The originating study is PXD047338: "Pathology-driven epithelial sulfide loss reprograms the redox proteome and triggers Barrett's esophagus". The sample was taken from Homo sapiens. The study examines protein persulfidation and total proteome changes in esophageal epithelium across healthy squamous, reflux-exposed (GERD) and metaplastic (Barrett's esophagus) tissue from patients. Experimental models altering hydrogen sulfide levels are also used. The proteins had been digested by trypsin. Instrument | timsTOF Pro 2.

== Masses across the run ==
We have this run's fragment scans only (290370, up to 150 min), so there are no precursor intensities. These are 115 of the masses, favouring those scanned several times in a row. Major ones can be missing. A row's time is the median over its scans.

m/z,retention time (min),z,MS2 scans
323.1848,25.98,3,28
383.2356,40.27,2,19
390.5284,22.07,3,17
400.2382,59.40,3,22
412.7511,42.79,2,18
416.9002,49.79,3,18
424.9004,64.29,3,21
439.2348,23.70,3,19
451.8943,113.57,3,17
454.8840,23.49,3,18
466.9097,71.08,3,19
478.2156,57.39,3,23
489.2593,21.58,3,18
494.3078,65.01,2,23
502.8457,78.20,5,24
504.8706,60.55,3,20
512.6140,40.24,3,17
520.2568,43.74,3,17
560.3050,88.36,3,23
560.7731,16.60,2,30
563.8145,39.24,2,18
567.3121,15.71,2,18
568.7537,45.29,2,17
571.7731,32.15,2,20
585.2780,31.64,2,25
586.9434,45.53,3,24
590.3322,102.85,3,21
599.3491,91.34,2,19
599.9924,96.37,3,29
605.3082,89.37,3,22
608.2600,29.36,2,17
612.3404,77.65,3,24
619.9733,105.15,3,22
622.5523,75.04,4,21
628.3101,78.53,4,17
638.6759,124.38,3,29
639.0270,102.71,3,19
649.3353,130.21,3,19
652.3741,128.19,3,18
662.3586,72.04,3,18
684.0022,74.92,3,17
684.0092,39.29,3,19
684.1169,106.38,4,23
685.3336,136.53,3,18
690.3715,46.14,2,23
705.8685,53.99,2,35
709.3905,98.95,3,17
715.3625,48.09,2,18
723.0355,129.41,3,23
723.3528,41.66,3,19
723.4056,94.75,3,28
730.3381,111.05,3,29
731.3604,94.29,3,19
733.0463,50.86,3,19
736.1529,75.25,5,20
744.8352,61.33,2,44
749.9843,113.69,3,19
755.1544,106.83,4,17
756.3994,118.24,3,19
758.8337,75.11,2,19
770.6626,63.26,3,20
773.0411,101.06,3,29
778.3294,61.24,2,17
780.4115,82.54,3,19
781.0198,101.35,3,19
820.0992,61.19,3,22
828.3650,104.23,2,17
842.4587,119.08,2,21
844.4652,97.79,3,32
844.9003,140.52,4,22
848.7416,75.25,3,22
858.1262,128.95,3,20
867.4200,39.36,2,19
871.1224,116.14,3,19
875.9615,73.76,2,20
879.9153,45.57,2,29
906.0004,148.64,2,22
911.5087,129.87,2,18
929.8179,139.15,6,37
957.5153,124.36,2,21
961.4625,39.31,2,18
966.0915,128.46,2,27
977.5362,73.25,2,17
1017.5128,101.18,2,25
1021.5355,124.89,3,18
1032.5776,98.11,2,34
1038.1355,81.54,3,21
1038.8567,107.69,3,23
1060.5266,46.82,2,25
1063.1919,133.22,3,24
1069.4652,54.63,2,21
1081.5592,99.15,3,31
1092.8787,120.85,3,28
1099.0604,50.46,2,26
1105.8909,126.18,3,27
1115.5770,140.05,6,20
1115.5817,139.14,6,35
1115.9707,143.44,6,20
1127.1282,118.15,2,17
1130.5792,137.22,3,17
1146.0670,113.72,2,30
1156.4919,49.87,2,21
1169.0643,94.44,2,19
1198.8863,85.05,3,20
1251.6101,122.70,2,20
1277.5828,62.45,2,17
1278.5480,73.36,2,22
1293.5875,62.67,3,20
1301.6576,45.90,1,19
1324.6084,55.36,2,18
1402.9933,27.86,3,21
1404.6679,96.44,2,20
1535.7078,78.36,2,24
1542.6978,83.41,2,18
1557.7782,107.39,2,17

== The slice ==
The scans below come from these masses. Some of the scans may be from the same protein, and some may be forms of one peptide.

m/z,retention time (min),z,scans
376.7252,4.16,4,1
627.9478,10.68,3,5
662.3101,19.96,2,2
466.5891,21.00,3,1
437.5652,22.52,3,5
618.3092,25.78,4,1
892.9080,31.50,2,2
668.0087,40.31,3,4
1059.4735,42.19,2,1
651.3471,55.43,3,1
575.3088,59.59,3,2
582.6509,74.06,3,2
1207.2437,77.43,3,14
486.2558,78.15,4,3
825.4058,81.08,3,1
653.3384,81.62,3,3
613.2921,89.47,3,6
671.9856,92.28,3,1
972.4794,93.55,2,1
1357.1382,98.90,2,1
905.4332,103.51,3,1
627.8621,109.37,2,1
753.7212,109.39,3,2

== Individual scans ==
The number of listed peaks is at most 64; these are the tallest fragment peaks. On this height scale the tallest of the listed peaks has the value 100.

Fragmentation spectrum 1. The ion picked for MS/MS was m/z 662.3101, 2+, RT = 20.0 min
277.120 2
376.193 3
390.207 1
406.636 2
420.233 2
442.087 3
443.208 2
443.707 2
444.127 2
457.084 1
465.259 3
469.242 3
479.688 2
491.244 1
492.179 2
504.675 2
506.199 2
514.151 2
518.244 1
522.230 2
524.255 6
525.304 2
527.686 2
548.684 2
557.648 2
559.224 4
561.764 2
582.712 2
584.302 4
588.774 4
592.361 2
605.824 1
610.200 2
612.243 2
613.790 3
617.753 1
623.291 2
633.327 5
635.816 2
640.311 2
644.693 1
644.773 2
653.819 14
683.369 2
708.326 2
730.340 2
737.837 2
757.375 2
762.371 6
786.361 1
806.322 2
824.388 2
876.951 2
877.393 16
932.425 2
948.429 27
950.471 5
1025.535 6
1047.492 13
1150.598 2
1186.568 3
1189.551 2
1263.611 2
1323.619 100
Peak identities: y3 = 390.207 | y5 = 633.327 | y6 = 762.371 | y7 = 877.393 | y8 = 948.429 | y9 = 1047.492 | y9 2+ = 524.255 | y10 2+ = 588.774 | b2 = 277.120 | b7 = 806.322
Possible peptides:
1. FEVADEDKQSR, probability 0.99

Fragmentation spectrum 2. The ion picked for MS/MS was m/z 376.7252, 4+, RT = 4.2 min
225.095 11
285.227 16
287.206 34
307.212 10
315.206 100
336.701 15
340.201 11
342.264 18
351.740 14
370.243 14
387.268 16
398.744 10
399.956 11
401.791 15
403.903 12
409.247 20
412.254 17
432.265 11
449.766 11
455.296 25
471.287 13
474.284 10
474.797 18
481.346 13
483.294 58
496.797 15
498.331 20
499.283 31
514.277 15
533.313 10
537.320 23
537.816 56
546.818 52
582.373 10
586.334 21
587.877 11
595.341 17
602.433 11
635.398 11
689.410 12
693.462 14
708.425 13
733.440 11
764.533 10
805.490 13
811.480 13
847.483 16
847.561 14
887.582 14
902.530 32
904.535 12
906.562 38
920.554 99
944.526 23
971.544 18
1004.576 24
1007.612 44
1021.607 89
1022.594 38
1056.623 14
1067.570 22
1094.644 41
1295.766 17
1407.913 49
Peak identities: none
Possible peptides: unassigned

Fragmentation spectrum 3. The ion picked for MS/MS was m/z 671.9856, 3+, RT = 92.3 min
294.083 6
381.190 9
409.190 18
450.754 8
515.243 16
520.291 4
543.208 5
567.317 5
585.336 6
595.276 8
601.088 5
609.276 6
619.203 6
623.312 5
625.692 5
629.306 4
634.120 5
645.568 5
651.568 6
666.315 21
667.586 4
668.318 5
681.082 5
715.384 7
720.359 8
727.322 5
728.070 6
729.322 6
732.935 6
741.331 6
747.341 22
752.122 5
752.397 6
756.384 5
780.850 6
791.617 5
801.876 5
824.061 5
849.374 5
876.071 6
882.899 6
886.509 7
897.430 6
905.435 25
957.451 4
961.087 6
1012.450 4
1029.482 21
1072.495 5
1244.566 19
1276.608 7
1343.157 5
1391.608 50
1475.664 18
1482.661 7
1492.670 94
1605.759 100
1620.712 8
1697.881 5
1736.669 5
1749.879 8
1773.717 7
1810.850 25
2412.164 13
Peak identities: y5 = 595.276 | y6 = 666.315 | y9 = 1029.482 | y9 2+ = 515.243 | y11 = 1244.566 | y13 = 1492.670 | y16 2+ = 905.435 | b4 = 409.190 | b6 = 623.312 | b15 = 1605.759 | y9-NH3 = 1012.450 | y13-NH3 = 1475.664 | a4 = 381.190
Possible peptides:
1. GFGFITFTNPEHASVAM[+31.9898]R, probability 0.85

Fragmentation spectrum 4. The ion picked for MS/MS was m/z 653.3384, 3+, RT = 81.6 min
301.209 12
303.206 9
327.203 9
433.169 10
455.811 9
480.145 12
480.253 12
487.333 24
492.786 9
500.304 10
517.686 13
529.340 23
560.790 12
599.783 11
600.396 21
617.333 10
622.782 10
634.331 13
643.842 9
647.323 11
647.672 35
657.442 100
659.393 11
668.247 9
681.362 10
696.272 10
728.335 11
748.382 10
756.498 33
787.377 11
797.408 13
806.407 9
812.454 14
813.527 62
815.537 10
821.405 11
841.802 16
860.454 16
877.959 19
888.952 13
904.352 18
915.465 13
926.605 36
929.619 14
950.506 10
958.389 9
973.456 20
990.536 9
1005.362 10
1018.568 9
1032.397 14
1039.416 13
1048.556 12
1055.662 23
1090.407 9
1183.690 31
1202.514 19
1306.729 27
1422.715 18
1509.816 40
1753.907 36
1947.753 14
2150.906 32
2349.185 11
Peak identities: y4 = 487.333 | y6 = 657.442 | y7 = 756.498 | y8 = 813.527 | y9 = 926.605 | y10 = 1055.662 | y13 = 1509.816 | y15 = 1753.907 | y16 3+ = 634.331 | b8 = 1032.397 | b10 = 1202.514 | parent-NH3 3+ = 647.672 | internal LGVG = 327.203
Possible peptides:
1. GFDEYM[+31.9898]KELGVGIALRK, probability 0.85

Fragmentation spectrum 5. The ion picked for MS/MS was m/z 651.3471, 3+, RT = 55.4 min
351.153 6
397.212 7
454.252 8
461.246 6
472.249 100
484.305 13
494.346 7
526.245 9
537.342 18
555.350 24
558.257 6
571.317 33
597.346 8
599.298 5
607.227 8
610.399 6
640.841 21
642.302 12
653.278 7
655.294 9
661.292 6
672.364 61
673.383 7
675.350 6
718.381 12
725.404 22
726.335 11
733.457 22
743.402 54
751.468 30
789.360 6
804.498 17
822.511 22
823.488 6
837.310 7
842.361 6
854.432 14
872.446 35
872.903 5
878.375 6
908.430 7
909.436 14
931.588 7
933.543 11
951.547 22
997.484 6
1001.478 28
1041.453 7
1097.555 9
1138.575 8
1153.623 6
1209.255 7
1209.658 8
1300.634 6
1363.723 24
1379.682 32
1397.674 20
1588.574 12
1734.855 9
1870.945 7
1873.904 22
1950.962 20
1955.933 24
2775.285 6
Peak identities: y4 = 472.249 | y5 = 571.317 | y6 = 672.364 | y7 = 743.402 | y8 = 872.446 | y9 = 1001.478 | y12 = 1300.634 | y13 = 1397.674 | b4 = 484.305 | b5 = 555.350 | b7 = 751.468 | b8 = 822.511 | b9 = 951.547 | b12 2+ = 640.841 | y7-H2O = 725.404 | y8-H2O = 854.432 | y12-NH3 2+ = 642.302 | y13-H2O = 1379.682 | b5-H2O = 537.342 | b7-H2O = 733.457 | b8-H2O = 804.498 | b9-H2O = 933.543 | b13-H2O = 1363.723 | internal PVAEE = 526.245 | internal PVAEEE = 655.294
Possible peptides:
1. EKLIAPVAEEEATVPNNK, probability 0.99

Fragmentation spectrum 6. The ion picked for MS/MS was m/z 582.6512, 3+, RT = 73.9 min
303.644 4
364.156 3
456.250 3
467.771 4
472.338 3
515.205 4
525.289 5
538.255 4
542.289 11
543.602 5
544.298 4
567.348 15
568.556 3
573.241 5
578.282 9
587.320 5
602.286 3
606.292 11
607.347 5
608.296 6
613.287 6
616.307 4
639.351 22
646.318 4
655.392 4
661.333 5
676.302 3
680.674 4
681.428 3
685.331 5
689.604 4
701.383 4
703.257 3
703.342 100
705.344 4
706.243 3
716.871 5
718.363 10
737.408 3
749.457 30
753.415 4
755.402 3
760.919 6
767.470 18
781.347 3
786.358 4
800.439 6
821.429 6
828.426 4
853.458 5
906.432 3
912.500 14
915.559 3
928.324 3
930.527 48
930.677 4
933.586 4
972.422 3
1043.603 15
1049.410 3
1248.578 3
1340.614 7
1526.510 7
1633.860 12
Peak identities: y6 = 606.292 | y6 2+ = 303.644 | y7 = 703.342 | y14 2+ = 760.919 | b5 = 567.348 | b7 = 767.470 | b8 = 930.527 | b9 = 1043.603 | b15 2+ = 800.439 | y6-CH4SO = 542.289 | y7-H2O = 685.331 | b7-H2O = 749.457 | b12-NH3 2+ = 639.351
Possible peptides:
1. KPELVISYLPPGM[+15.9949]ASK, probability 0.90

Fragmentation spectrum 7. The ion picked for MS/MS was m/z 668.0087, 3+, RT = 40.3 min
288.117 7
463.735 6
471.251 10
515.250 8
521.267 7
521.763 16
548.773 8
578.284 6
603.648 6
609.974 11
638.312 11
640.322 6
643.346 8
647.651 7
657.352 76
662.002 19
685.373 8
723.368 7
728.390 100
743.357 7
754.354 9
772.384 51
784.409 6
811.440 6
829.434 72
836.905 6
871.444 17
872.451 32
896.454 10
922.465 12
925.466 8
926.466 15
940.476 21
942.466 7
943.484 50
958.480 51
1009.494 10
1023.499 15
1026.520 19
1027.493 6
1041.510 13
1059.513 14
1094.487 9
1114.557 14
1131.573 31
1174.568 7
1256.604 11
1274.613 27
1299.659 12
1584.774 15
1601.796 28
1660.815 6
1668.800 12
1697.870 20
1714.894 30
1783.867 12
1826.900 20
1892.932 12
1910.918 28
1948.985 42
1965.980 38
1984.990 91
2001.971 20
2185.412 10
Peak identities: none
Possible peptides: no confident match

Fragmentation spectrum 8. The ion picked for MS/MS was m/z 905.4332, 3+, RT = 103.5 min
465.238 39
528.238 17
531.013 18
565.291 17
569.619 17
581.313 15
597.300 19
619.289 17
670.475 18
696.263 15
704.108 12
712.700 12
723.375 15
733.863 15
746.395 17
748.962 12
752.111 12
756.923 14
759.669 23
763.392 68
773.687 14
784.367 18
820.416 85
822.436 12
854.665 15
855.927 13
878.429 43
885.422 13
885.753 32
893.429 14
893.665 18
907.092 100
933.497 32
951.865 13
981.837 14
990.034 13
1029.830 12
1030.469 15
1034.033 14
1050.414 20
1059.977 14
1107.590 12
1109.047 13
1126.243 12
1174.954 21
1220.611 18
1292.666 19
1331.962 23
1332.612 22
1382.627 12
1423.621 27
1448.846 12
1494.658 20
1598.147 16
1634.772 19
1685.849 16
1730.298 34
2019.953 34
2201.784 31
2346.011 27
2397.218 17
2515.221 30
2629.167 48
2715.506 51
Peak identities: y5 = 565.291 | y7 = 763.392 | y8 = 820.416 | y9 = 933.497 | y12 = 1220.611 | b13 = 1423.621 | b14 = 1494.658
Possible peptides:
1. VTN[+0.9840]GELLAQYM[+15.9949]ADAASELGPTTPYGK, probability 0.55

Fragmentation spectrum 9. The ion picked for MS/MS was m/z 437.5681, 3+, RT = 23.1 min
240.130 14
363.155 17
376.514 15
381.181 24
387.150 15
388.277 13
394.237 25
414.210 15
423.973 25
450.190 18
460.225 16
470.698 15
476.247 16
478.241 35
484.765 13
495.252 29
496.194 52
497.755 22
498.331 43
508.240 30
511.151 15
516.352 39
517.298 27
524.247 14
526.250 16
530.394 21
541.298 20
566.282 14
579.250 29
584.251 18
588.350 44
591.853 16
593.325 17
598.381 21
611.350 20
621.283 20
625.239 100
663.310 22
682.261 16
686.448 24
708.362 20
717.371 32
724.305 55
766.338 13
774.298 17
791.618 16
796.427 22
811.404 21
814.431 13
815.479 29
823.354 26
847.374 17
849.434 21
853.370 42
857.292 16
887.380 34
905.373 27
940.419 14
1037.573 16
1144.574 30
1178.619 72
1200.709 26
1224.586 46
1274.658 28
Peak identities: y4 = 516.352 | y6 = 686.448 | y7 = 815.479 | b4 = 496.194 | b5 = 625.239 | b6 = 724.305 | y9-H2O 2+ = 526.250 | b3-H2O = 363.155 | b8-H2O = 905.373
Possible peptides:
1. LKDDEVAQLKK with an aluminium ion in place of three protons (+23.958 Da); the site is not settled, probability 0.25

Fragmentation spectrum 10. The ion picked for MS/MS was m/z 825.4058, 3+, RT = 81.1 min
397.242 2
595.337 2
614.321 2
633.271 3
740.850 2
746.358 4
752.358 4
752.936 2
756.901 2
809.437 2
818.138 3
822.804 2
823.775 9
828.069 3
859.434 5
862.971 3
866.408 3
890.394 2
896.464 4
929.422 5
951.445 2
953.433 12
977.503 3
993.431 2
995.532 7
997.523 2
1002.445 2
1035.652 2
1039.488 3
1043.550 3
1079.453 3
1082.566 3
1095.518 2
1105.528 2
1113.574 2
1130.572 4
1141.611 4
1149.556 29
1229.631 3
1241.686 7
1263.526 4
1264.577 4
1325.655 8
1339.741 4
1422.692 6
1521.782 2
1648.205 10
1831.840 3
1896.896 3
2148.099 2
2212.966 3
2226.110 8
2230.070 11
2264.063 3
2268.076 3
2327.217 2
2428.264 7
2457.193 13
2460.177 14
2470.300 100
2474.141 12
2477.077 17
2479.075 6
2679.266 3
Peak identities: y6 = 752.358 | y7 = 866.408 | y8 = 953.433 | y10 = 1149.556 | y11 = 1264.577 | y19 2+ = 1039.488 | y21 = 2264.063 | b4 = 397.242 | b6 = 595.337 | b8 = 809.437 | b9 = 896.464 | b10 = 995.532 | b11 = 1082.566 | b13 = 1325.655 | b14 = 1422.692 | b15 = 1521.782
Possible peptides:
1. LPSVPTVDSVSQDPVSNM[+15.9949]SITER, probability 0.99

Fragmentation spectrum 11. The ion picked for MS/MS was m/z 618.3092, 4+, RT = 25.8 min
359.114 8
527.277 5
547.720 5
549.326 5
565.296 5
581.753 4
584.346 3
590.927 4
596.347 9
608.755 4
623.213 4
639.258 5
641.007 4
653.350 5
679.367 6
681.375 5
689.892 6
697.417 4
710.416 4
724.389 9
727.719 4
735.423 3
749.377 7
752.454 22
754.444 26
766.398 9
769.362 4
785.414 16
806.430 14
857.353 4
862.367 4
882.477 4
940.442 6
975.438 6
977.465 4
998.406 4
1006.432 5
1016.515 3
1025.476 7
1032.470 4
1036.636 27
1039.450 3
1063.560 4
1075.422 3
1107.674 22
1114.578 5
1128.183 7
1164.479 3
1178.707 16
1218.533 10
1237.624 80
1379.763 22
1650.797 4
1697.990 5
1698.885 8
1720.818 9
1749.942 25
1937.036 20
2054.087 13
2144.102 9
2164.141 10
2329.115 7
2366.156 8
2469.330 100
Peak identities: y7 = 752.454 | y10 = 1036.636 | y11 = 1107.674 | y12 = 1178.707 | y14 2+ = 689.892 | y17 = 1749.942 | y21 3+ = 727.719 | y7-NH3 = 735.423 | y14-NH3 2+ = 681.375 | y21-NH3 = 2164.141 | y23-NH3 = 2366.156 | b10-NH3 = 1075.422
Possible peptides:
1. SSDQDSTNKEAEAAGVKPAGVRPR, probability 0.90

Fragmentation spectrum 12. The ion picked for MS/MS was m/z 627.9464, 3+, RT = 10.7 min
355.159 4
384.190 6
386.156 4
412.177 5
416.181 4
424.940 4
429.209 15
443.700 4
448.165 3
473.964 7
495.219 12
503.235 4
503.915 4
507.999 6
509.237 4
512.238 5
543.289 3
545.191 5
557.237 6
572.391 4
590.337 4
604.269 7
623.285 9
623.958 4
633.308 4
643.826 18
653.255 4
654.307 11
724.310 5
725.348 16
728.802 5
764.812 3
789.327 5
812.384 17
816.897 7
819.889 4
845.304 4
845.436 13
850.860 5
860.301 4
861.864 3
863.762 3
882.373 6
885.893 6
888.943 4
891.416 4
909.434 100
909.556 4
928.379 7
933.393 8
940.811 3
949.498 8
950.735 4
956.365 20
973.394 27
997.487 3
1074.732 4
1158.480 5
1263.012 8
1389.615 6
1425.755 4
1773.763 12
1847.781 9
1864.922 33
Peak identities: y6 = 654.307 | y7 = 725.348 | y8 = 812.384 | y9 = 909.434 | y10 2+ = 512.238 | b4 = 429.209 | b9 = 973.394 | y9-CH4SO = 845.436 | y9-H2O = 891.416 | y10-H2O 2+ = 503.235 | b4-NH3 = 412.177 | b5-NH3 = 509.237 | b6-H2O = 623.285 | b7-NH3 2+ = 386.156 | b9-NH3 = 956.365
Possible peptides:
1. GKENPDM[+15.9949]ANPSAM[+15.9949]STTAK, probability 0.90

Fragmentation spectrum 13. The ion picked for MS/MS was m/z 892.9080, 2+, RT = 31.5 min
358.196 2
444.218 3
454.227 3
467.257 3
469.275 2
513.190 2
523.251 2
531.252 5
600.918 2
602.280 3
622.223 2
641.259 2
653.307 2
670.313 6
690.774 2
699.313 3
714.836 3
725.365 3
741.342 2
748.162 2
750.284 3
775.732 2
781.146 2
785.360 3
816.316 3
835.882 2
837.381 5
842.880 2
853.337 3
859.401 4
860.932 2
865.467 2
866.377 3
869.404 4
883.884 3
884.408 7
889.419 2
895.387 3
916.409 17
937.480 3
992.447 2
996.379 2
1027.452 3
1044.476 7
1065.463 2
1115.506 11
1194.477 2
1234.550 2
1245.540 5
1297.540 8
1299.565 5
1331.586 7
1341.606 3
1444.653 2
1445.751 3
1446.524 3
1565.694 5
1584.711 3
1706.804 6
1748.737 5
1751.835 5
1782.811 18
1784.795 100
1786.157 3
Peak identities: y4 = 444.218 | y5 = 531.252 | y6 = 602.280 | y8 = 859.401 | y9 = 916.409 | y10 = 1044.476 | y11 = 1115.506 | y13 = 1331.586 | y14 = 1444.653 | y16 2+ = 835.882 | b5 = 454.227 | b7 = 670.313 | b8 = 741.342 | b9 = 869.404 | b14 = 1341.606 | y10-NH3 = 1027.452 | b6-H2O = 523.251 | parent-H2O 2+ = 883.884 | parent-NH3 2+ = 884.408 | parent = 1784.795
Possible peptides:
1. GGPELSEAQGQEASGPDR, probability 0.99

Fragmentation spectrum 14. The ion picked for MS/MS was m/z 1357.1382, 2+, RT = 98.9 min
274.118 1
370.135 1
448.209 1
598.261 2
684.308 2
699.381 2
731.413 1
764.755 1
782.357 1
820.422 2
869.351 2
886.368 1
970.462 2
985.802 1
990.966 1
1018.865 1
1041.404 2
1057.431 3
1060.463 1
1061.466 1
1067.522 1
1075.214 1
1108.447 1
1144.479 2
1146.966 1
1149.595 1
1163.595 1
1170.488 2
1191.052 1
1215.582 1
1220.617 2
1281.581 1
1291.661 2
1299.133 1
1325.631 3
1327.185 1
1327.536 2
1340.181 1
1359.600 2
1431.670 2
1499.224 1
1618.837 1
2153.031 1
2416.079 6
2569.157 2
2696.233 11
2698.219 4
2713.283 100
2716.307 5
Peak identities: y8 = 820.422 | y11 = 1149.595 | y12 = 1220.617 | y13 = 1291.661 | y23-H2O 2+ = 1191.052 | y25-NH3 2+ = 1299.133
Possible peptides:
1. VTNGELLAQYM[+15.9949]ADAASELGPTTPYGK, probability 0.60

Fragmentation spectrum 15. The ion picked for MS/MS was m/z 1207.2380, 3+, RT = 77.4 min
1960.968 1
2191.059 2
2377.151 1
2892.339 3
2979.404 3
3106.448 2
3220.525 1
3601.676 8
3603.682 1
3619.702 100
Peak identities: y18 = 1960.968 | y20 = 2191.059 | y22 = 2377.151 | y27 = 2892.339 | y28 = 2979.404 | y30 = 3220.525 | parent = 3619.702
Possible peptides:
1. VDNALQSGNSQESVTEQDSKDSTYSLSSTLTLSK, probability 0.60

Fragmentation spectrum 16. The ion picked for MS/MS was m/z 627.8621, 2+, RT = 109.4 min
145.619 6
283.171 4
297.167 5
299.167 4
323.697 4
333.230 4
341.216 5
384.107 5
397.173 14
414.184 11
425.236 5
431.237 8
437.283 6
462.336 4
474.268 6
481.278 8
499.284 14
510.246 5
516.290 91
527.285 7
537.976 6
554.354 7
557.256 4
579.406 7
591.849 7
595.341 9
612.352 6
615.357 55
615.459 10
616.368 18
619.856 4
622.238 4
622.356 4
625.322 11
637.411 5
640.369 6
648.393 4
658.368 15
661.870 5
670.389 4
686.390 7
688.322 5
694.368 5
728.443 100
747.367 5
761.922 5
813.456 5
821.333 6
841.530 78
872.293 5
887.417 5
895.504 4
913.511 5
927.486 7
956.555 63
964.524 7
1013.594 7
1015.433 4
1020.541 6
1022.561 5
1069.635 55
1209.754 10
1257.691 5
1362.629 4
Peak identities: y4 = 516.290 | y5 = 615.357 | y6 = 728.443 | y7 = 841.530 | y8 = 956.555 | y9 = 1069.635 | b3 = 299.167 | b5 = 527.285 | b6 = 640.369 | b4-NH3 = 397.173 | b5-NH3 = 510.246 | b6-H2O = 622.356 | a5 = 499.284
Possible peptides:
1. GQLDLLVPFPR, probability 0.99

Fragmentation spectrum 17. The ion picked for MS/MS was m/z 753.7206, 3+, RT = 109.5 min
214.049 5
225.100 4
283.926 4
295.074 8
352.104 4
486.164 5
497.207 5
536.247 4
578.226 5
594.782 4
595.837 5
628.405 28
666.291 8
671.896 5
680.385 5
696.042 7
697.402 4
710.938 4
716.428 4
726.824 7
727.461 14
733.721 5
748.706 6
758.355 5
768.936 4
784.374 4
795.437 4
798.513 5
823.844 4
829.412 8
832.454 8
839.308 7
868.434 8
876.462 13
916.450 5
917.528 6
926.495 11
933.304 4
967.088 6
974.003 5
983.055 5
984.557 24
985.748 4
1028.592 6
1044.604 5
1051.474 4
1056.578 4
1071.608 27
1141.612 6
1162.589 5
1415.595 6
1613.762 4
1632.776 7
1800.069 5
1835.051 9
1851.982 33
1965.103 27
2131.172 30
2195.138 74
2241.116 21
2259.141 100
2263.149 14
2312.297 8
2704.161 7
Peak identities: y6 = 628.405 | y7 = 727.461 | y8 = 798.513 | y10 = 1071.608 | y15 2+ = 832.454 | y17 = 1851.982 | y17 2+ = 926.495 | y18 = 1965.103 | y18 2+ = 983.055 | y19 2+ = 1056.578 | b2 = 295.074 | b7 = 839.308 | b9 = 1051.474 | b10 2+ = 594.782 | y11-H2O 2+ = 595.837 | b5-H2O = 578.226 | b14-H2O = 1613.762 | parent = 2259.141
Possible peptides:
1. M[+15.9949]M[+15.9949]ITSQDVLHSWAVPTLGLK, probability 0.90

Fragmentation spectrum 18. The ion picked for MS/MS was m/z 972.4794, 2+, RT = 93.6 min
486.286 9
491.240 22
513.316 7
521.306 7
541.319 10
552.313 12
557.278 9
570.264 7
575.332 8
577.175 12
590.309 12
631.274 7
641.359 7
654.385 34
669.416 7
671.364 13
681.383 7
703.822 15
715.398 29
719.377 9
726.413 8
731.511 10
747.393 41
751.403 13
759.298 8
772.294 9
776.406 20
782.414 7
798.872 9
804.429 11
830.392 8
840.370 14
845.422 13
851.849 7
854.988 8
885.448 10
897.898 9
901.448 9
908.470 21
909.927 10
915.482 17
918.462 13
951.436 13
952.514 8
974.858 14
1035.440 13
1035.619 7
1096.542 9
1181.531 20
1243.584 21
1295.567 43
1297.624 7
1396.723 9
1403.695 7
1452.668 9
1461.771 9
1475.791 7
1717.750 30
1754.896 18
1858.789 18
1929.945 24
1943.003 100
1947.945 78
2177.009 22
Peak identities: y5 = 513.316 | y8 = 845.422 | y15 = 1396.723 | y16 2+ = 747.393 | y18 2+ = 804.429 | y19 = 1754.896 | b8 = 759.298 | y16-CH4SO 2+ = 715.398 | b9-H2O = 840.370
Possible peptides:
1. [+42.0106]-M[+15.9949]FGGPGPGVLGAQGM[+15.9949]AGPLR, probability 0.90

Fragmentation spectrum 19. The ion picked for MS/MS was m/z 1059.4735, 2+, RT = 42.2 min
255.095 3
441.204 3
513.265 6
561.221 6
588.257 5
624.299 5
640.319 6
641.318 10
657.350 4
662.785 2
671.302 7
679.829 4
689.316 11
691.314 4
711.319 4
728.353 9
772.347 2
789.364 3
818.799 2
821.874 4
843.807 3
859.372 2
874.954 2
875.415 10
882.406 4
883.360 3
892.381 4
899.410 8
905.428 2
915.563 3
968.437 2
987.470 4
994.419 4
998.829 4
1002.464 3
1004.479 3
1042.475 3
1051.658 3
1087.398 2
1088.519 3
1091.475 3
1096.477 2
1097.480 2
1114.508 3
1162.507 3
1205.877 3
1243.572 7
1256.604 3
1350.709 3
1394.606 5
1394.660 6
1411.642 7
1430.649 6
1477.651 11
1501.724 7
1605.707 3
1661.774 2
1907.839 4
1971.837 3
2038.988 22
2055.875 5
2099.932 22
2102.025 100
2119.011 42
Peak identities: none
Possible peptides: no confident match

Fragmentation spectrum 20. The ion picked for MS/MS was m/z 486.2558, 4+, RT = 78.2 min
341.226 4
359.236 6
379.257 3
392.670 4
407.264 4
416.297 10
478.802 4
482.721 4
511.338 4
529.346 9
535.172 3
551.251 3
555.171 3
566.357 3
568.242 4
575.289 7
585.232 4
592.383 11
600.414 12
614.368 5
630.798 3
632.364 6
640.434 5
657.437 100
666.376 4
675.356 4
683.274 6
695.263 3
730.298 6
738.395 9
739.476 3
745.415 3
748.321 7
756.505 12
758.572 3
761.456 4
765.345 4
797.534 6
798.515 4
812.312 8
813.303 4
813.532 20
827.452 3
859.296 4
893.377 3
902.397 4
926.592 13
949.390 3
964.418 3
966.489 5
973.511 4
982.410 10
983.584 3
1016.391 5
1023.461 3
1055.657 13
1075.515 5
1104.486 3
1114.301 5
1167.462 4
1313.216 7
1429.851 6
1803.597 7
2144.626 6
Relative to scan 4, the neutral mass is about 16.00 Da lighter. Shared peaks include scan 4's y6, y7, y8, y9 and y10. Shifted by that mass: scan 4's b8 to 1016.391.
Peak identities: y3 = 416.297 | y5 = 600.414 | y6 = 657.437 | y7 = 756.505 | y8 = 813.532 | y8 2+ = 407.264 | y9 = 926.592 | y10 = 1055.657 | y11 2+ = 592.383 | b8 = 1016.391 | y7-NH3 = 739.476 | y13-CH4SO = 1429.851 | b6-CH4SO = 695.263 | b10-NH3 2+ = 585.232 | internal ALR = 341.226 | internal DEYM[+15.9949] = 555.171 | internal EYM[+15.9949]K = 568.242
Possible peptides:
1. GFDEYM[+15.9949]KELGVGIALRK, probability 0.99

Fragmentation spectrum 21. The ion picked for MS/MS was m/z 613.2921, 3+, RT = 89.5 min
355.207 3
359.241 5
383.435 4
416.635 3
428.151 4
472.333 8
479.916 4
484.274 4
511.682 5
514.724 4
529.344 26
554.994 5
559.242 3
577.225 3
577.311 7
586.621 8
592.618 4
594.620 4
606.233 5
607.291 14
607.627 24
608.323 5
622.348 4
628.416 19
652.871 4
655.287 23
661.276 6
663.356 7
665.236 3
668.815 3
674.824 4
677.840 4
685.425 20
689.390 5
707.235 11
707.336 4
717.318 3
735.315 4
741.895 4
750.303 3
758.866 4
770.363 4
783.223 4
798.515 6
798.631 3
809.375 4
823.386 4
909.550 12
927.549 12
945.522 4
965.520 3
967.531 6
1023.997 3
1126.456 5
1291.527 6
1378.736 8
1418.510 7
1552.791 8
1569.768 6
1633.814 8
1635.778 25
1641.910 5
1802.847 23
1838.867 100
Peak identities: y3 = 359.241 | y4 = 472.333 | y5 = 529.344 | y6 = 628.416 | y7 = 685.425 | y8 = 798.515 | y9 = 927.549 | y14 = 1633.814 | b6 = 783.223 | b9 2+ = 577.225 | y9-H2O = 909.550 | b8-H2O 2+ = 511.682 | b11-H2O = 1291.527 | b15-H2O 2+ = 823.386 | parent-H2O 3+ = 607.291 | parent-NH3 3+ = 607.627
Possible peptides:
1. GFDEYM[+15.9949]KELGVGIALR with an aluminium ion in place of three protons (+23.958 Da) (unlocalised), probability 0.90

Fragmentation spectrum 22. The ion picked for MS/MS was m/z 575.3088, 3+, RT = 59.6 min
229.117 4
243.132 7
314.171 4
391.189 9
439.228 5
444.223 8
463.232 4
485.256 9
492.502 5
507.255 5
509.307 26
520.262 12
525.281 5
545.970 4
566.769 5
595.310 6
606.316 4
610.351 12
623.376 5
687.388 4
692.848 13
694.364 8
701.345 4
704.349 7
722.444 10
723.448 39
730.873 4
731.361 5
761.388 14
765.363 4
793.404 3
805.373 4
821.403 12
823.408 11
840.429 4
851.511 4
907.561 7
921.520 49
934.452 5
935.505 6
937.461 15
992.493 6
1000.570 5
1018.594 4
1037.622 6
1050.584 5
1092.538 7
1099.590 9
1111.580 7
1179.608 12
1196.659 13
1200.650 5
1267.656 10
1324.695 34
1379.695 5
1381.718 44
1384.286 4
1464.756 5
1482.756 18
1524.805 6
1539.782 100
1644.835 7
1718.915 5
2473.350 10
Peak identities: y4 = 444.223 | y10 = 1099.590 | y11 = 1196.659 | y12 = 1267.656 | y13 = 1324.695 | y14 = 1381.718 | y15 = 1482.756 | y16 = 1539.782 | y8-NH3 = 840.429 | y11-NH3 = 1179.608 | y15-H2O = 1464.756 | y16-H2O 2+ = 761.388 | b6-H2O = 439.228
Possible peptides:
1. ALGTGGAPELGSLRPGDR, probability 0.90
Looks chimeric with: LEAIITPPPAK, charge 2, m/z 575.35; its peaks: b2 = 243.132 | b3 = 314.171 | y5 = 509.307 | y6 = 610.351 | y9 = 907.561

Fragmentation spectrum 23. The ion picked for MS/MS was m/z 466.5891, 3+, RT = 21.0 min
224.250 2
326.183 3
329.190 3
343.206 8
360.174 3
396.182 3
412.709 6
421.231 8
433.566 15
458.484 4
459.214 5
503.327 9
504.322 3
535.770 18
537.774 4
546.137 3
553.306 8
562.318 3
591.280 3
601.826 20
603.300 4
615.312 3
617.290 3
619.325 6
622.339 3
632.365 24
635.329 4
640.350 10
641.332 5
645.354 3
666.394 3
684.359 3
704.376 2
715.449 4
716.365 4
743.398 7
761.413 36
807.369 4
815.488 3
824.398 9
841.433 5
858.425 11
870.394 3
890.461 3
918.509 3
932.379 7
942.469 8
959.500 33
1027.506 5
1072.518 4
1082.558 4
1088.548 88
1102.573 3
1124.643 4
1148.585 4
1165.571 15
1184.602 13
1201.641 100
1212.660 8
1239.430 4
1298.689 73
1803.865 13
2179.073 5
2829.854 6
Peak identities: y3 = 343.206 | y6 2+ = 329.190 | y9 = 959.500 | y10 = 1088.548 | y11 = 1201.641 | y12 = 1298.689 | y12 3+ = 433.566 | y3-NH3 = 326.183 | y6-NH3 = 640.350 | y8-NH3 = 841.433 | y9-NH3 = 942.469 | y10-H2O 2+ = 535.770 | y11-NH3 = 1184.602 | y12-NH3 2+ = 641.332
Possible peptides:
1. VPLETNSSARPAR, probability 0.99

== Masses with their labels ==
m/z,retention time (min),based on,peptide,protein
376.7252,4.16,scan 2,unassigned,-
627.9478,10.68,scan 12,GKENPDM[+15.9949]ANPSAM[+15.9949]STTAK,SAMD9
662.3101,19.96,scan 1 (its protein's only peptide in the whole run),FEVADEDKQSR,TMEM134 (rests on one peptide)
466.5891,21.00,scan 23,VPLETNSSARPAR,FAM83C
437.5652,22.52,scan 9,"LKDDEVAQLKK and an aluminium ion in place of three protons (+23.958 Da), position not fixed by the fragments (only a guess)","LDHB, if the peptide is right"
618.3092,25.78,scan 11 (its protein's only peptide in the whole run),SSDQDSTNKEAEAAGVKPAGVRPR,ANKS1A (rests on one peptide)
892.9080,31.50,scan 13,GGPELSEAQGQEASGPDR,FAM83C
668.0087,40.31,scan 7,unassigned,-
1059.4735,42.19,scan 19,unassigned,-
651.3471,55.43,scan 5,EKLIAPVAEEEATVPNNK,LDHB
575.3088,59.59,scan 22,ALGTGGAPELGSLRPGDR,FAM83C
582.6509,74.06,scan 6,KPELVISYLPPGM[+15.9949]ASK,GTF2I
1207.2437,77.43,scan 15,VDNALQSGNSQESVTEQDSKDSTYSLSSTLTLSK (uncertain),"Immunoglobulin kappa light chain (P0DOX7) (or a close relative), if the peptide is right"
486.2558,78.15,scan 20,GFDEYM[+15.9949]KELGVGIALRK,FABP5
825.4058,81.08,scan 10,LPSVPTVDSVSQDPVSNM[+15.9949]SITER,LRBA
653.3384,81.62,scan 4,GFDEYM[+31.9898]KELGVGIALRK,FABP5
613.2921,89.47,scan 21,GFDEYM[+15.9949]KELGVGIALR with an aluminium ion in place of three protons (+23.958 Da); the site is not settled,FABP5
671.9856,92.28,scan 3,GFGFITFTNPEHASVAM[+31.9898]R,RBM3
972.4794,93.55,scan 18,[+42.0106]-M[+15.9949]FGGPGPGVLGAQGM[+15.9949]AGPLR,FAM83C
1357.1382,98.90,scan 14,VTNGELLAQYM[+15.9949]ADAASELGPTTPYGK (uncertain),"SH3GLB2, if the peptide is right"
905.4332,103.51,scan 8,VTN[+0.9840]GELLAQYM[+15.9949]ADAASELGPTTPYGK (uncertain),"SH3GLB2, if the peptide is right"
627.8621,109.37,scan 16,GQLDLLVPFPR,FAM83C
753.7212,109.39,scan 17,M[+15.9949]M[+15.9949]ITSQDVLHSWAVPTLGLK,MT-CO2

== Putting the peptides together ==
- Scans 4, 20 and 21: 2 peptides of Fatty acid-binding protein 5 (FABP5, Q01469). These scans cover residues 18-34 of its 135 residues.
- Scans 13, 16, 18, 22 and 23: 5 peptides of Protein FAM83C (FAM83C, Q9BQN1). These scans cover residues 1-20, 87-104, 506-516, 561-578 and 608-620 of its 747 residues.